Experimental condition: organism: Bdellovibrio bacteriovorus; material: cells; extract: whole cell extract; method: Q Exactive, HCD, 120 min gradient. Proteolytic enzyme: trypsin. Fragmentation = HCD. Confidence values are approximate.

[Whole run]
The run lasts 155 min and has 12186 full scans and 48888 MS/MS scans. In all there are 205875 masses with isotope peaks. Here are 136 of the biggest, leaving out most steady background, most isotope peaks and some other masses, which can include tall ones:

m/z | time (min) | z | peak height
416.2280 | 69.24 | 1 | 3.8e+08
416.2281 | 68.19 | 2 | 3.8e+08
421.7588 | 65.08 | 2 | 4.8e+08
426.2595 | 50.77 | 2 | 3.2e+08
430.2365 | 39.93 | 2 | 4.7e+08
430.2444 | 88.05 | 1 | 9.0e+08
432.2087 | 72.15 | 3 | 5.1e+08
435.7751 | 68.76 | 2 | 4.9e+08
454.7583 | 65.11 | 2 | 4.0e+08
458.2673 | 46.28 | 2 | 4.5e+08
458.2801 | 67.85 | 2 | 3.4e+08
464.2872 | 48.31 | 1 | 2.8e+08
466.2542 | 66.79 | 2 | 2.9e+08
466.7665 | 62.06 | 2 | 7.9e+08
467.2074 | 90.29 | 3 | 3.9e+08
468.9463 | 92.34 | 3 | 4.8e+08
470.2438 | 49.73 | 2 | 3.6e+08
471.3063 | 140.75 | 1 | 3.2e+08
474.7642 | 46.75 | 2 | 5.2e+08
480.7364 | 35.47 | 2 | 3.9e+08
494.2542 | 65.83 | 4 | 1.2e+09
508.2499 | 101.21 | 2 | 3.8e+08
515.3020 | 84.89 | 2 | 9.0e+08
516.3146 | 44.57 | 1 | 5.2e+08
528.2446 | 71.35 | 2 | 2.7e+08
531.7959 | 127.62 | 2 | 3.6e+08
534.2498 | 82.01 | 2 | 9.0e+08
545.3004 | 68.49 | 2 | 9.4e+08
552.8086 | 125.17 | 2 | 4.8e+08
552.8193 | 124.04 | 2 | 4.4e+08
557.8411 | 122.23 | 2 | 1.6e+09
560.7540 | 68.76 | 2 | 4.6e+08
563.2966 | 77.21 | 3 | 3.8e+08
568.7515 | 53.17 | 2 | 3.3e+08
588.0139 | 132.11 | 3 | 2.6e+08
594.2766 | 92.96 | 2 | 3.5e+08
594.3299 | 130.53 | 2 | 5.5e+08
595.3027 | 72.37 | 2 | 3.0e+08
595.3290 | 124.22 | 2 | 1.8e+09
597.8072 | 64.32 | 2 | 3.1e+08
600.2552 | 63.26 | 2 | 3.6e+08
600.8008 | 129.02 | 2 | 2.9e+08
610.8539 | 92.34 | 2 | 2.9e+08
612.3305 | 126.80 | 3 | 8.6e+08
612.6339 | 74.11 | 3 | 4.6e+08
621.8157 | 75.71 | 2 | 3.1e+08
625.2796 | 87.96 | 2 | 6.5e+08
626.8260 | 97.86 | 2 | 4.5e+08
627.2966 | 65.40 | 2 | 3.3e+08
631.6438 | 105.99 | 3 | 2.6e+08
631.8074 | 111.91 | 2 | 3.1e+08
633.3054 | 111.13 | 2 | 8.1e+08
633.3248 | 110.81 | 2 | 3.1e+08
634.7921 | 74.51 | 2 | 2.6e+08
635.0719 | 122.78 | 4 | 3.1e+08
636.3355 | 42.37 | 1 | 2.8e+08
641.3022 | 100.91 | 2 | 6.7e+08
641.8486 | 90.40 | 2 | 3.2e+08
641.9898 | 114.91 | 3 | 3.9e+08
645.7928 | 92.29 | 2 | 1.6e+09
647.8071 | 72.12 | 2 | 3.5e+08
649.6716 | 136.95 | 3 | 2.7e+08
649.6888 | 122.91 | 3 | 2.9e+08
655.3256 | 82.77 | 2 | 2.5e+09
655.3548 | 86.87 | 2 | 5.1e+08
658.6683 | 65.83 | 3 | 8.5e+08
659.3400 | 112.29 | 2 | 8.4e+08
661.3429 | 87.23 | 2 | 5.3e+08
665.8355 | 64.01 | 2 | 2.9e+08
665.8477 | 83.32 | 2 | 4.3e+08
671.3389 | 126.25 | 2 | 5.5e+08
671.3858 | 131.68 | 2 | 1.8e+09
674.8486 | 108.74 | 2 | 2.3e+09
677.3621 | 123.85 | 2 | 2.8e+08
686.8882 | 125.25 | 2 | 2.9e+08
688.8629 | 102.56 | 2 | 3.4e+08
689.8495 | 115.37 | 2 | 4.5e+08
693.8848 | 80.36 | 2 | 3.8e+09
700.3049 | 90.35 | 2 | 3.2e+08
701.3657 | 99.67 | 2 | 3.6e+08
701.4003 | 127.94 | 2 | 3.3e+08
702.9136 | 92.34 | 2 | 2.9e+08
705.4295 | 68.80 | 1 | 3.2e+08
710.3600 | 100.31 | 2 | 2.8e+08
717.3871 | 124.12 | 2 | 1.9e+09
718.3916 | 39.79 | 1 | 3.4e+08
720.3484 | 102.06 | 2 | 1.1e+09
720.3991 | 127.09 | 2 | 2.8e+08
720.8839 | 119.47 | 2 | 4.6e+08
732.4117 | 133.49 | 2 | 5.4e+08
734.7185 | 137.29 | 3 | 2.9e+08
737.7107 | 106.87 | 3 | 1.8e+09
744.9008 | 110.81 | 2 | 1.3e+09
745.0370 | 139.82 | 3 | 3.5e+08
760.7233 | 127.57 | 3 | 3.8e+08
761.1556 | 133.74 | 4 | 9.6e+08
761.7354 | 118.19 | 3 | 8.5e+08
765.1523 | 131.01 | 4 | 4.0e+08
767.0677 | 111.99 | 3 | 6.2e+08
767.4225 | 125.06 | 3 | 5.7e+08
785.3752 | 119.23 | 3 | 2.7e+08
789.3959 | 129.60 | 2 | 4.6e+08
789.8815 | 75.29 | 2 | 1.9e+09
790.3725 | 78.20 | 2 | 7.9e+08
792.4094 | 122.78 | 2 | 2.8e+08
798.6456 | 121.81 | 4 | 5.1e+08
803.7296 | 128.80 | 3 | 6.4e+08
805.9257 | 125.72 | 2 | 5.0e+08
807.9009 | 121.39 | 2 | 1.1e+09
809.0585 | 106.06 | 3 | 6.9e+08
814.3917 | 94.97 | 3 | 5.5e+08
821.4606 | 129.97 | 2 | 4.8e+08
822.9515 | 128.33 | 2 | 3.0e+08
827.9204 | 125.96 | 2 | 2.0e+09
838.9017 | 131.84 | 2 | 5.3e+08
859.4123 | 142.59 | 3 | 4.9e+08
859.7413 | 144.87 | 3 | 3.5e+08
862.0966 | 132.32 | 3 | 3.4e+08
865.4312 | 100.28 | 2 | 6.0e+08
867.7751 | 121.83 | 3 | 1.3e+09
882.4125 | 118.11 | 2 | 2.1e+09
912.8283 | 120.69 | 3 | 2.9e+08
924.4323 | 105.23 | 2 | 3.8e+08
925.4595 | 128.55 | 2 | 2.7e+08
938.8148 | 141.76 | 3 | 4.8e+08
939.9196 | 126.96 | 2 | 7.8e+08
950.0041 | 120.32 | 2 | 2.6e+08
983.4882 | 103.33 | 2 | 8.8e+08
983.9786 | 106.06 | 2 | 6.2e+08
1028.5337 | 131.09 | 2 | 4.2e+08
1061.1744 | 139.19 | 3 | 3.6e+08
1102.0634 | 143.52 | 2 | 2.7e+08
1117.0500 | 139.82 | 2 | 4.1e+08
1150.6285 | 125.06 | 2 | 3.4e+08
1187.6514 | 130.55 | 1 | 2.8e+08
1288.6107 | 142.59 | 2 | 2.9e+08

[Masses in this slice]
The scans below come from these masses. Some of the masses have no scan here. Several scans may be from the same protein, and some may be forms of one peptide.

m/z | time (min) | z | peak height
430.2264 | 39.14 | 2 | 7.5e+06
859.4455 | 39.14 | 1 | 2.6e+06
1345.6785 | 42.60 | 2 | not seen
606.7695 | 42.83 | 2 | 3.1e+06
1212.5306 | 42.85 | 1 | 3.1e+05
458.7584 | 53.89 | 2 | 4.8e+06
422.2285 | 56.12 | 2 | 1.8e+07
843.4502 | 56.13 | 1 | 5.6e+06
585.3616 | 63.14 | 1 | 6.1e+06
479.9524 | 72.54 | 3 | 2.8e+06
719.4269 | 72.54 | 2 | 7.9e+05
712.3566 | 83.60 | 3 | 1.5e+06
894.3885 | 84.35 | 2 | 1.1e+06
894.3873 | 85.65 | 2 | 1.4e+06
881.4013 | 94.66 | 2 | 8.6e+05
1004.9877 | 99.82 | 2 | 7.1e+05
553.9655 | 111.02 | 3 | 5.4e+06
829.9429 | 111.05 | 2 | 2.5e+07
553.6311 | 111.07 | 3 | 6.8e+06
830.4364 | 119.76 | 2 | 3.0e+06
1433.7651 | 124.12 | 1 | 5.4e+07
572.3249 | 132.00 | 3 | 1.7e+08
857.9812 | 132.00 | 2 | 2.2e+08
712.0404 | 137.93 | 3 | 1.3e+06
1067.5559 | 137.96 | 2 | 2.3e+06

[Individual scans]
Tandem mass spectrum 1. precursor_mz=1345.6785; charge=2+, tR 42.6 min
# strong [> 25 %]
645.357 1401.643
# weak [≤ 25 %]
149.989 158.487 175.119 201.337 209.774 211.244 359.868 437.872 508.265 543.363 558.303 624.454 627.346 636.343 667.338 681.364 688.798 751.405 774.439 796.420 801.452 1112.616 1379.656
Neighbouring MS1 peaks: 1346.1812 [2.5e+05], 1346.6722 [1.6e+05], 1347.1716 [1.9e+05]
Peak labels: no assignments
Likeliest peptide: unknown

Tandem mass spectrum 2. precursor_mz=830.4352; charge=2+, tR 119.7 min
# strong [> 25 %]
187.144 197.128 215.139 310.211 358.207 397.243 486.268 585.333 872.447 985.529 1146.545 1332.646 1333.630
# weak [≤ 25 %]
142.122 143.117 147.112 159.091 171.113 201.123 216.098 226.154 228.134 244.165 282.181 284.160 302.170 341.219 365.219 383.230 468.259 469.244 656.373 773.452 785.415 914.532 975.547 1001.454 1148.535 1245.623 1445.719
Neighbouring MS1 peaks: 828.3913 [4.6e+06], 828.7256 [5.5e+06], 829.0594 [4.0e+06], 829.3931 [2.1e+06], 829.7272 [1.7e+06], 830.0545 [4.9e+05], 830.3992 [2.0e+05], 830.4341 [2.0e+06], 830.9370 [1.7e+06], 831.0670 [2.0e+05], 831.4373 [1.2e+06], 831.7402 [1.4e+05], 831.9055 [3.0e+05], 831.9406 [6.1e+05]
Peak labels: no assignments
Likeliest peptide: no peptide assigned

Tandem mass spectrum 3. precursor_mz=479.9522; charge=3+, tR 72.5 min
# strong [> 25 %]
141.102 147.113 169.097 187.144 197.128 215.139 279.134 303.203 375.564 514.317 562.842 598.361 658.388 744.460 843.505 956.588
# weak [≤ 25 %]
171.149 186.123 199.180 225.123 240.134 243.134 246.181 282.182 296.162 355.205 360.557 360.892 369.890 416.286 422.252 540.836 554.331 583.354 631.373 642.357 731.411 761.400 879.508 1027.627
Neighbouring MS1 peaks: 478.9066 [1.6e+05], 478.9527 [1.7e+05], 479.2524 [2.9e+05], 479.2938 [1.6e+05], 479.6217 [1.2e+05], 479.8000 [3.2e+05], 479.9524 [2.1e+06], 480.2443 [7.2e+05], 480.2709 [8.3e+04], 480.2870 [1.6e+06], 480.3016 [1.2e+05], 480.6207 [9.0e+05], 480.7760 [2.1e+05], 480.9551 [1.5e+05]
Peak labels: y1 +K = 147.113, y2 +V = 246.181, y3 +G = 303.203, y4 +L = 416.286, y6 +NQ = 658.388, y7 +K(cam) = 843.505, y7^2+ = 422.252, y8 +L = 956.588, y9 +A = 1027.627, y9^2+ = 514.317, y10^2+ +P = 562.842, y10^3+ = 375.564, y11^2+ +A = 598.361, b2 +EI = 243.134, y10-17^2+ = 554.331, b2-18 = 225.123, b3-18 = 296.162, a2 = 215.139, int(AP-28) = 141.102, int(AP) = 169.097, int(APA) = 240.134, int(IAP) = 282.182
Likeliest peptide: EIAPALK(cam)NQLGVK
Chance of being right: 0.90
Competing matches: n/a

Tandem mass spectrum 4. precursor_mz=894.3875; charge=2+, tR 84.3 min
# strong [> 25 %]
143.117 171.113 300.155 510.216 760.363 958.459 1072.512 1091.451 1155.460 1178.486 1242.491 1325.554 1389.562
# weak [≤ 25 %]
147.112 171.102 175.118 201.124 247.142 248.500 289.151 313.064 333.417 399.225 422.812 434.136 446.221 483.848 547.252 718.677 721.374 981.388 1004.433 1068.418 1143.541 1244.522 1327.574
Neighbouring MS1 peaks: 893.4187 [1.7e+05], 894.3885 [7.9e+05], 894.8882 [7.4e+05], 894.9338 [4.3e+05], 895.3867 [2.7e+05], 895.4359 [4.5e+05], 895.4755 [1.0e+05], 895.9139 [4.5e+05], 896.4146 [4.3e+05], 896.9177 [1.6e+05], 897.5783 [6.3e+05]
Peak labels: y1 +R = 175.118, y4 +GMM(ox) = 510.216, y8 = 981.388, y9 +S = 1068.418, y10 +S = 1155.460, y11 +S = 1242.491, y12 +F = 1389.562, b2 +GI = 171.113, b3 +E = 300.155, b4 +V = 399.225, y4-64 = 446.221, y10-64 = 1091.451, y11-64 = 1178.486, y12-64 = 1325.554, a2 = 143.117, int(VF) = 247.142
Likeliest peptide: GIEVFSSSNQNDGMM(ox)R
Chance of being right: 0.50
Competing matches: GIEVFSSSNQNDGM(ox)MR (0.50)

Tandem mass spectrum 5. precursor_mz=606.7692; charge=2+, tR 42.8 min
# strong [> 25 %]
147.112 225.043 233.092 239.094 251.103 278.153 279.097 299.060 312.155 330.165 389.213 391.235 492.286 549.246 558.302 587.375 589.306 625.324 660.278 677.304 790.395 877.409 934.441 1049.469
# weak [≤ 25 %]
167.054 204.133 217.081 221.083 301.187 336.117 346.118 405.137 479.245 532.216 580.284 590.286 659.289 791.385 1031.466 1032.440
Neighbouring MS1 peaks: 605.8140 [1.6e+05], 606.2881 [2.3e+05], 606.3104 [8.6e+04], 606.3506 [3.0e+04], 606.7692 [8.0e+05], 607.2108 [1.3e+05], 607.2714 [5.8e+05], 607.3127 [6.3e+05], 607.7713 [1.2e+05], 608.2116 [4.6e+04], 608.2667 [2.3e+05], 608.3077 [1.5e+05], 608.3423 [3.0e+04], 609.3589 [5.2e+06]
Peak labels: y1 +K = 147.112, y2 +G = 204.133, y4 +GQ = 389.213, y5 +C(cam) = 549.246, y6 +Q = 677.304, y7 +L = 790.395, y8 +S = 877.409, y9 +G = 934.441, y10 +D = 1049.469, b2 +YD = 279.097, b3 +G = 336.117, y5-17 = 532.216, y6-17 = 660.278, y10-18 = 1031.466, y10-17 = 1032.440, b4-18 = 405.137, a2 = 251.103, int(QC(cam)G) = 346.118
Likeliest peptide: YDGSLQC(cam)GQGK
Chance of being right: 0.99
Competing matches: n/a

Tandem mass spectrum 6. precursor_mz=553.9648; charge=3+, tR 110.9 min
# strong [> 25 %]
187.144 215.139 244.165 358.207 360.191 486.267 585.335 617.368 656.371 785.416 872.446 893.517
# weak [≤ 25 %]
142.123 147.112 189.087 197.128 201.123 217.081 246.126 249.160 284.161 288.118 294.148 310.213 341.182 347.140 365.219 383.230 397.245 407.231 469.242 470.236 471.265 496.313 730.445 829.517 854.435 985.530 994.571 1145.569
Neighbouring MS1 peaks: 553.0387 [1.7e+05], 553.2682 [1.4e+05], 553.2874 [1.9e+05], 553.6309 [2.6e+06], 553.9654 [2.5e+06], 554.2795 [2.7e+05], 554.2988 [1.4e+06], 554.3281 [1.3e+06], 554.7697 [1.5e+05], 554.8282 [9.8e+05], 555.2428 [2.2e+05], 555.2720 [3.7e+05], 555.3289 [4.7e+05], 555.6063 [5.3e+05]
Peak labels: y1 +K = 147.112, y2 +P = 244.165, y3 +N = 358.207, y4 +Q = 486.267, y5 +V = 585.335, y6 +A = 656.371, y7 +E = 785.416, y8 +S = 872.446, y9 +L = 985.530, y10 +C(cam) = 1145.569, b2 +IT = 215.139, y3-17 = 341.182, y4-17 = 469.242, y8-18 = 854.435, b2-18 = 197.128, b3-18 = 310.213, b4-18 = 397.245, b5-18 = 496.313, a2 = 187.144, int(SE-28) = 189.087, int(LS) = 201.123, int(SE) = 217.081, int(SEA) = 288.118, int(SVC(cam)) = 347.140
Likeliest peptide: ITLSVC(cam)LSEAVQNPK picked at isotope +1
Chance of being right: 0.99
Competing matches: n/a

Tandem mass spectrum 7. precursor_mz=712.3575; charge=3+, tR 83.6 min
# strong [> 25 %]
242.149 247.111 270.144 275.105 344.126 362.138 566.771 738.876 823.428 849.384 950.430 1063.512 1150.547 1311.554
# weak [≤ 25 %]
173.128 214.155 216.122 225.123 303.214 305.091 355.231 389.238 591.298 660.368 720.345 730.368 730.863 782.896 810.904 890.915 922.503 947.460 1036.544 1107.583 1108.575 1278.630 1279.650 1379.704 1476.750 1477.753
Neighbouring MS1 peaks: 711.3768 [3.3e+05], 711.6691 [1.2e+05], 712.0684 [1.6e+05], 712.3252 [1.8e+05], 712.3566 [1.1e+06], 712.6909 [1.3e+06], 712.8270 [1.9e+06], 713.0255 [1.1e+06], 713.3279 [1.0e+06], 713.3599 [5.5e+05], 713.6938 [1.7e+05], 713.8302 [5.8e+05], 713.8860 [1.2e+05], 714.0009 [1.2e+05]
Peak labels: y2 +RK = 303.214, y5 +EID = 660.368, y6 +Y = 823.428, y7 +V = 922.503, y8 +N = 1036.544, y9 +A = 1107.583, y11 +GN = 1278.630, y12 +T = 1379.704, y13 +P = 1476.750, y13^2+ = 738.876, y15^2+ +GS = 810.904, y16^2+ +C(cam) = 890.915, y17^2+ +L = 947.460, b2 +IQ = 242.149, b3 +L = 355.231, y13-17^2+ = 730.368, b2-17 = 225.123, a2 = 214.155, int(C(cam)GS) = 305.091, y13 iso1 = 1477.753
Likeliest peptide: IQLC(cam)GSPTGNANVYEIDRK
Chance of being right: 0.99
Competing matches: n/a

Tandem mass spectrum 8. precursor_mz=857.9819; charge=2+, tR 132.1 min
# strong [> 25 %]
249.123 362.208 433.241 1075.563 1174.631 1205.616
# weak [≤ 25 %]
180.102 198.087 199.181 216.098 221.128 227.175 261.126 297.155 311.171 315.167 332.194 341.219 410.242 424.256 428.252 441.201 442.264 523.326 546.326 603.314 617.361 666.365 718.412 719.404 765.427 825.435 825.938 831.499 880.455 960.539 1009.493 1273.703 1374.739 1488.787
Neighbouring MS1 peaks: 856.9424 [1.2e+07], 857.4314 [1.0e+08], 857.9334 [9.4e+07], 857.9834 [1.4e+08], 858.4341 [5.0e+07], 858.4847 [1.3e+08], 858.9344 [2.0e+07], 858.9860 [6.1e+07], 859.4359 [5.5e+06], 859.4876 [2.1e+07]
Peak labels: y3 +GQK = 332.194, y4 +T = 433.241, y5 +I = 546.326, y6 +A = 617.361, y7 +T = 718.412, y8 +I = 831.499, y9 +E = 960.539, y10 +D = 1075.563, y11 +V = 1174.631, y12 +V = 1273.703, y13 +T = 1374.739, y14 +N = 1488.787, b2 +IL = 227.175, b3 +N = 341.219, b4 +T = 442.264, y3-17 = 315.167, b4-18 = 424.256, b5-18 = 523.326, a2 = 199.181, int(NT-18) = 198.087, int(NT) = 216.098, int(LNTV) = 428.252
Likeliest peptide: ILNTVVDEITAITGQK
Chance of being right: 0.99
Competing matches: n/a

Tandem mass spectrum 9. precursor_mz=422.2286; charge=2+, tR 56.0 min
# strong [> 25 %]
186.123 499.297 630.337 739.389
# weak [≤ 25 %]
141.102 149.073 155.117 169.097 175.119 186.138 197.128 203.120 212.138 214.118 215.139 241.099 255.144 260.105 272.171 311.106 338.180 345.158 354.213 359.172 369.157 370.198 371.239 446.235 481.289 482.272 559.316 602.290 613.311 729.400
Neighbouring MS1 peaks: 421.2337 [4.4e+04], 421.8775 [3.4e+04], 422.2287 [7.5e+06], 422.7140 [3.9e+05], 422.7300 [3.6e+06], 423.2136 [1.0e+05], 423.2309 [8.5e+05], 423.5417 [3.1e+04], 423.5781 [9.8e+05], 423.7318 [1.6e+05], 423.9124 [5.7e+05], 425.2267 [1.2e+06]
Peak labels: y1 +R = 175.119, y2 +P = 272.171, y3 +V = 371.239, y4 +Q = 499.297, y5 +M = 630.337, y6 +V = 729.400, b2 +NV = 214.118, b3 +M = 345.158, y2-17 = 255.144, y3-17 = 354.213, y4-18 = 481.289, y4-17 = 482.272, y5-17 = 613.311, a2 = 186.123, int(VP) = 197.128, int(MQ) = 260.105, int(VMQ) = 359.172
Likeliest peptide: NVMQVPR
Chance of being right: 0.99
Competing matches: n/a

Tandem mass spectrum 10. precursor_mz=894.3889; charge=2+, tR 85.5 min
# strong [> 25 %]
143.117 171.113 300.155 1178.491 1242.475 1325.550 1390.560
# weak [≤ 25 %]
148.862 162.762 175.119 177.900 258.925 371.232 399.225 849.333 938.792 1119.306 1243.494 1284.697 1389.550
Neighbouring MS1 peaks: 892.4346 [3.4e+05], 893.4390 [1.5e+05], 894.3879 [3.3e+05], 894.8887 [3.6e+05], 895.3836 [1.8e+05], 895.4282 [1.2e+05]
Peak labels: y1 +R = 175.119, y11 = 1242.475, y12 +F = 1389.550, b2 +GI = 171.113, b3 +E = 300.155, b4 +V = 399.225, y7-18 = 849.333, y11-64 = 1178.491, y12-64 = 1325.550, a2 = 143.117, y12 iso1 = 1390.560
Likeliest peptide: GIEVFSSSNQNDGM(ox)MR
Chance of being right: 0.50
Competing matches: GIEVFSSSNQNDGMM(ox)R (0.40)

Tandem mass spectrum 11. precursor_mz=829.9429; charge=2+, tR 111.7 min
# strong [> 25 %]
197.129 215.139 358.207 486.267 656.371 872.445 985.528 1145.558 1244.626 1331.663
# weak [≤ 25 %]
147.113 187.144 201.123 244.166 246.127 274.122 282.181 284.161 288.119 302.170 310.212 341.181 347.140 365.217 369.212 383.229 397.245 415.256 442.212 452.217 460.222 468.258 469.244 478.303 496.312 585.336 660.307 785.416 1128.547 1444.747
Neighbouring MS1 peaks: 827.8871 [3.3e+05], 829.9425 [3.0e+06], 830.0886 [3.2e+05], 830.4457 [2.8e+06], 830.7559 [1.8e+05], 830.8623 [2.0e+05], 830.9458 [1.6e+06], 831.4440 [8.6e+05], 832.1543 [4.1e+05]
Peak labels: y1 +K = 147.113, y2 +P = 244.166, y3 +N = 358.207, y4 +Q = 486.267, y5 +V = 585.336, y6 +A = 656.371, y7 +E = 785.416, y8 +S = 872.445, y9 +L = 985.528, y10 +C(cam) = 1145.558, y11 +V = 1244.626, y12 +S = 1331.663, y13 +L = 1444.747, b2 +IT = 215.139, b4 +LS = 415.256, y3-17 = 341.181, y4-18 = 468.258, y4-17 = 469.244, b2-18 = 197.129, b3-18 = 310.212, b4-18 = 397.245, b5-18 = 496.312, a2 = 187.144, int(LS) = 201.123, int(C(cam)L-28) = 246.127, int(C(cam)L) = 274.122, int(TLS-18) = 284.161, int(SEA) = 288.119, int(TLS) = 302.170, int(SVC(cam)) = 347.140, int(LSVC(cam)) = 460.222
Likeliest peptide: ITLSVC(cam)LSEAVQNPK
Chance of being right: 0.99
Competing matches: n/a

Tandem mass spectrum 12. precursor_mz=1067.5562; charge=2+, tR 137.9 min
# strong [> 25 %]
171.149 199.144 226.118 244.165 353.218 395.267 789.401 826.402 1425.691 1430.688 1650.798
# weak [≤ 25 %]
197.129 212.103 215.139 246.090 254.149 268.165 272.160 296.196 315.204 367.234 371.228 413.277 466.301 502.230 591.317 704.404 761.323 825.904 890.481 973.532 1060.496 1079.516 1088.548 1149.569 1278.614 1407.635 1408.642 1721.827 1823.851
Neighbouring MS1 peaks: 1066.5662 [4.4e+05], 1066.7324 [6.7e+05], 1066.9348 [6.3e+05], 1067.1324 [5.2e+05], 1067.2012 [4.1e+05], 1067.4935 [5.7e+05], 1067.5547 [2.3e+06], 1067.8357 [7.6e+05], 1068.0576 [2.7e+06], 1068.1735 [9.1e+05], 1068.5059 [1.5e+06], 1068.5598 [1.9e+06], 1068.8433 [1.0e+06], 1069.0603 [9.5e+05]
Peak labels: y2 +PK = 244.165, y3 +A = 315.204, y5 +FE = 591.317, y6 +L = 704.404, y7 +W = 890.481, y9 +MQ = 1149.569, y10 +E = 1278.614, y11 +F = 1425.691, y13 +PQ = 1650.798, y13^2+ = 825.904, y14 +A = 1721.827, b2 +VV = 199.144, b4 +IT = 413.277, b12 = 1430.688, y11-17 = 1408.642, b4-18 = 395.267, b5-18 = 466.301, a2 = 171.149, int(IT-18) = 197.129, int(IT) = 215.139, int(PQ) = 226.118, int(PQFE) = 502.230, y13^2+ iso1 = 826.402
Likeliest peptide: VVITAPQFEMQWLFEAPK
Chance of being right: 0.99
Competing matches: n/a

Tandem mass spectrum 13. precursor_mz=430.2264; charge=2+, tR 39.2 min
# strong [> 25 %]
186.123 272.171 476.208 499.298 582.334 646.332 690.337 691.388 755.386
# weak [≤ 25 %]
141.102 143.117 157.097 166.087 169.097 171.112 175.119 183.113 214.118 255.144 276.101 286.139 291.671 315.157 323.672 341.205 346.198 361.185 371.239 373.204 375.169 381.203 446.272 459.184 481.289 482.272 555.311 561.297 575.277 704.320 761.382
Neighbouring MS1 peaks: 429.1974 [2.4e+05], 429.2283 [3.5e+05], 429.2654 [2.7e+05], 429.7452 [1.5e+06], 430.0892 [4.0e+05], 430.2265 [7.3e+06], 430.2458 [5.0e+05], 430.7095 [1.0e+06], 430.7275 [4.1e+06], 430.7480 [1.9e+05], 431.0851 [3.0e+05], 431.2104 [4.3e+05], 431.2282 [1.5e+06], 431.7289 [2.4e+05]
Against scan 9, the neutral mass is about 16.00 Da heavier. The peaks in common include scan 9's b2, y1, y2, y3 and y4. Shifted by that mass: scan 9's y5 to 646.332.
Peak labels: y1 +R = 175.119, y2 +P = 272.171, y3 +V = 371.239, y4 +Q = 499.298, y5 +M(ox) = 646.332, y5^2+ = 323.672, y6^2+ +V = 373.204, b2 +NV = 214.118, y2-17 = 255.144, y4-18 = 481.289, y4-17 = 482.272, y5-64 = 582.334, y5-64^2+ = 291.671, y5-17^2+ = 315.157, y6-64^2+ = 341.205, a2 = 186.123, int(M(ox)Q) = 276.101, int(VM(ox)Q) = 375.169
Likeliest peptide: NVM(ox)QVPR
Chance of being right: 0.99
Competing matches: n/a

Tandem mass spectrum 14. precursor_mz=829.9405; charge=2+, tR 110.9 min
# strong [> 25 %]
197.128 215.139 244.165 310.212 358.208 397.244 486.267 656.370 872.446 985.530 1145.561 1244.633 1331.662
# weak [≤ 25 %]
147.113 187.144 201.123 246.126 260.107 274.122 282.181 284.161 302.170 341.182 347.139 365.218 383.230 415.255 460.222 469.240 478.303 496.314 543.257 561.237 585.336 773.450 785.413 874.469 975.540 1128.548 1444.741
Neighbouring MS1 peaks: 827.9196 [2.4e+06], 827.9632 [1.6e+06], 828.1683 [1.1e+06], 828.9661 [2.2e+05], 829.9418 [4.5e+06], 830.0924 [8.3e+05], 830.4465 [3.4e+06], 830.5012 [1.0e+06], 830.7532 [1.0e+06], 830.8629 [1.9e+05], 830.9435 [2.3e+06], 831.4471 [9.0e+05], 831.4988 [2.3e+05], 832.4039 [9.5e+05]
The same precursor as scan 11. Shared peaks include scan 11's y6, y7, y8, y9, y10, y11, y12 and y13.
Peak labels: y1 +K = 147.113, y2 +P = 244.165, y3 +N = 358.208, y4 +Q = 486.267, y5 +V = 585.336, y6 +A = 656.370, y7 +E = 785.413, y8 +S = 872.446, y9 +L = 985.530, y10 +C(cam) = 1145.561, y11 +V = 1244.633, y12 +S = 1331.662, y13 +L = 1444.741, b2 +IT = 215.139, b4 +LS = 415.255, b8 = 874.469, y3-17 = 341.182, y4-17 = 469.240, b2-18 = 197.128, b3-18 = 310.212, b4-18 = 397.244, b5-18 = 496.314, a2 = 187.144, int(LS) = 201.123, int(C(cam)L-28) = 246.126, int(VC(cam)) = 260.107, int(C(cam)L) = 274.122, int(TLS-18) = 284.161, int(TLS) = 302.170, int(SVC(cam)) = 347.139, int(LSVC(cam)) = 460.222
Likeliest peptide: ITLSVC(cam)LSEAVQNPK
Chance of being right: 0.99
Competing matches: n/a

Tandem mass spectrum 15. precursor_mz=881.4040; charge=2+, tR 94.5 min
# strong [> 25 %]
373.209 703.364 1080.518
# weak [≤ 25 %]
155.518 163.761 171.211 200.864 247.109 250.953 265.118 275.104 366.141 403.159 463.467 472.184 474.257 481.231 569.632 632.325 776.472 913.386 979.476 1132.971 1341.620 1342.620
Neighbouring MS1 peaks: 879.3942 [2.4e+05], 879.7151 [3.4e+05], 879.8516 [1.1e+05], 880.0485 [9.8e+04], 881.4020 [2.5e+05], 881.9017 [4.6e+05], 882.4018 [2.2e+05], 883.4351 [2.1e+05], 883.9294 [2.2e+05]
Peak labels: y3 +PEK = 373.209, y4 +T = 474.257, y6 +GT = 632.325, y7 +A = 703.364, y9 +FE = 979.476, y10 +T = 1080.518, y12 +NF = 1341.620, y9-18^2+ = 481.231, b2-18 = 275.104, b3-18 = 403.159, a2 = 265.118, y12 iso1 = 1342.620
Likeliest peptide: EYQNFTFEAGTTPEK
Chance of being right: 0.99
Competing matches: n/a

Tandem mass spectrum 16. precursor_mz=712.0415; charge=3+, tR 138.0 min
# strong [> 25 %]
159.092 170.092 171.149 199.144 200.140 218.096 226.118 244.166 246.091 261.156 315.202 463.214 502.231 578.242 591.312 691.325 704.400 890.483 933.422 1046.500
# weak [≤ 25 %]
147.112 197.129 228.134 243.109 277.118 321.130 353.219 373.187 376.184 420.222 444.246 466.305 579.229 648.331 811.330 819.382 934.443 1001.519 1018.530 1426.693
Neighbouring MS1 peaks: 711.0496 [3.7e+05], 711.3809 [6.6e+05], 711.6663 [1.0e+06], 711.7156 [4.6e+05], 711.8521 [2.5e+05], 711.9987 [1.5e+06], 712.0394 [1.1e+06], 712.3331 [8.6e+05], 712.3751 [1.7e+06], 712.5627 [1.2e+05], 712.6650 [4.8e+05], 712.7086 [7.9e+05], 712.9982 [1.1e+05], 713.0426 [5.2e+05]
Same neutral mass as scan 12, in a different charge state and at about the same time. The peaks in common include scan 12's b2, y2, y3, y5, y6 and y7.
Peak labels: y1 +K = 147.112, y2 +P = 244.166, y3 +A = 315.202, y4 +E = 444.246, y5 +F = 591.312, y6 +L = 704.400, y7 +W = 890.483, y8 +Q = 1018.530, b2 +VV = 199.144, y8-17 = 1001.519, b5-18 = 466.305, a2 = 171.149, int(PQF) = 373.187, int(PQFE) = 502.231, immonium W = 159.092
Likeliest peptide: VVITAPQFEMQWLFEAPK
Chance of being right: 0.99
Competing matches: n/a
Probable second peptide in the scan: NMSTYVDYIINQIDSDNK, 3+, precursor 711.67. Ions: b2 = 246.091, y2 = 261.156, y3 = 376.184, y4 = 463.214, y5 = 578.242, y6 = 691.325, b7 = 811.330, y7 = 819.382, y8 = 933.422

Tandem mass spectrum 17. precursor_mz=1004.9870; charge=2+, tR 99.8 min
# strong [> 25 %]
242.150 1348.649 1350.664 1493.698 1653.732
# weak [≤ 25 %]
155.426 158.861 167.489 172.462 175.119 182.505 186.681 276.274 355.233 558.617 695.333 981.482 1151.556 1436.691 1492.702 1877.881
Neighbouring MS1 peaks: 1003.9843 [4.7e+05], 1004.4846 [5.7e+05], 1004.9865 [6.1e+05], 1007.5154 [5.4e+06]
Peak labels: y1 +R = 175.119, y5 = 695.333, y12 = 1348.649, y14 +GS = 1492.702, b2 +IQ = 242.150, b3 +L = 355.233, y14 iso1 = 1493.698
Likeliest peptide: IQLC(cam)GSPTGNANVYEIDR picked at isotope +2
Chance of being right: 0.90
Competing matches: n/a

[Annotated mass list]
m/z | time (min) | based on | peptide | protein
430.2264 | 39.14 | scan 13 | NVM(ox)QVPR | rplE
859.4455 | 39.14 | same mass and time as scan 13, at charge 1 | NVM(ox)QVPR | rplE
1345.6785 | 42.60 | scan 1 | no label | -
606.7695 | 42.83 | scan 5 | YDGSLQC(cam)GQGK | Lipoprotein (Q6MLH8)
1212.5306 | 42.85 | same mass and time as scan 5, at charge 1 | YDGSLQC(cam)GQGK | Lipoprotein (Q6MLH8)
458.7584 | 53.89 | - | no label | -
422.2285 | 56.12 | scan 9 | NVMQVPR | rplE
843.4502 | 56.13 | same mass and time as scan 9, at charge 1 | NVMQVPR | rplE
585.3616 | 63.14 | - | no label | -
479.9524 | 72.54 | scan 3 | EIAPALK(cam)NQLGVK | rplE
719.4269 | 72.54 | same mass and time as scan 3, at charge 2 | EIAPALK(cam)NQLGVK | rplE
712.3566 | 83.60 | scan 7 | IQLC(cam)GSPTGNANVYEIDRK | Lipoprotein (Q6MLH8)
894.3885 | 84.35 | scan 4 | GIEVFSSSNQNDGMM(ox)R (site uncertain) | Lipoprotein (Q6MLH8)
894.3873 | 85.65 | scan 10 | GIEVFSSSNQNDGM(ox)MR (site uncertain) | Lipoprotein (Q6MLH8)
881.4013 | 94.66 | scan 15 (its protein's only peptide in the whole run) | EYQNFTFEAGTTPEK | iucA (rests on one peptide)
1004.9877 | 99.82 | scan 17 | IQLC(cam)GSPTGNANVYEIDR picked at isotope +2 | Lipoprotein (Q6MLH8)
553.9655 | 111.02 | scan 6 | ITLSVC(cam)LSEAVQNPK picked at isotope +1 | rplE
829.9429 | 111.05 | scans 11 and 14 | ITLSVC(cam)LSEAVQNPK | rplE
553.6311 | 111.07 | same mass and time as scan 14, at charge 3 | ITLSVC(cam)LSEAVQNPK | rplE
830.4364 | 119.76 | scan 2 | no label | -
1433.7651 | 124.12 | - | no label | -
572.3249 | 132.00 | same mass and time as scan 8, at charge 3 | ILNTVVDEITAITGQK | rplE
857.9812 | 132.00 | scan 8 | ILNTVVDEITAITGQK | rplE
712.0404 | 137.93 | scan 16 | VVITAPQFEMQWLFEAPK | Lipoprotein (Q6MR71)
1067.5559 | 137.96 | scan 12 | VVITAPQFEMQWLFEAPK | Lipoprotein (Q6MR71)

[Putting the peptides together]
- Scans 3, 6, 8, 9, 11, 13 and 14: 4 peptides of Large ribosomal subunit protein uL5 (rplE, Q6MJ25). These scans cover residues 11-30 and 34-64 of its 179 residues.
- Scans 4, 5, 7, 10 and 17: 4 peptides of Lipoprotein (Bd2032, Q6MLH8). These scans cover residues 53-63 and 76-110 of its 126 residues.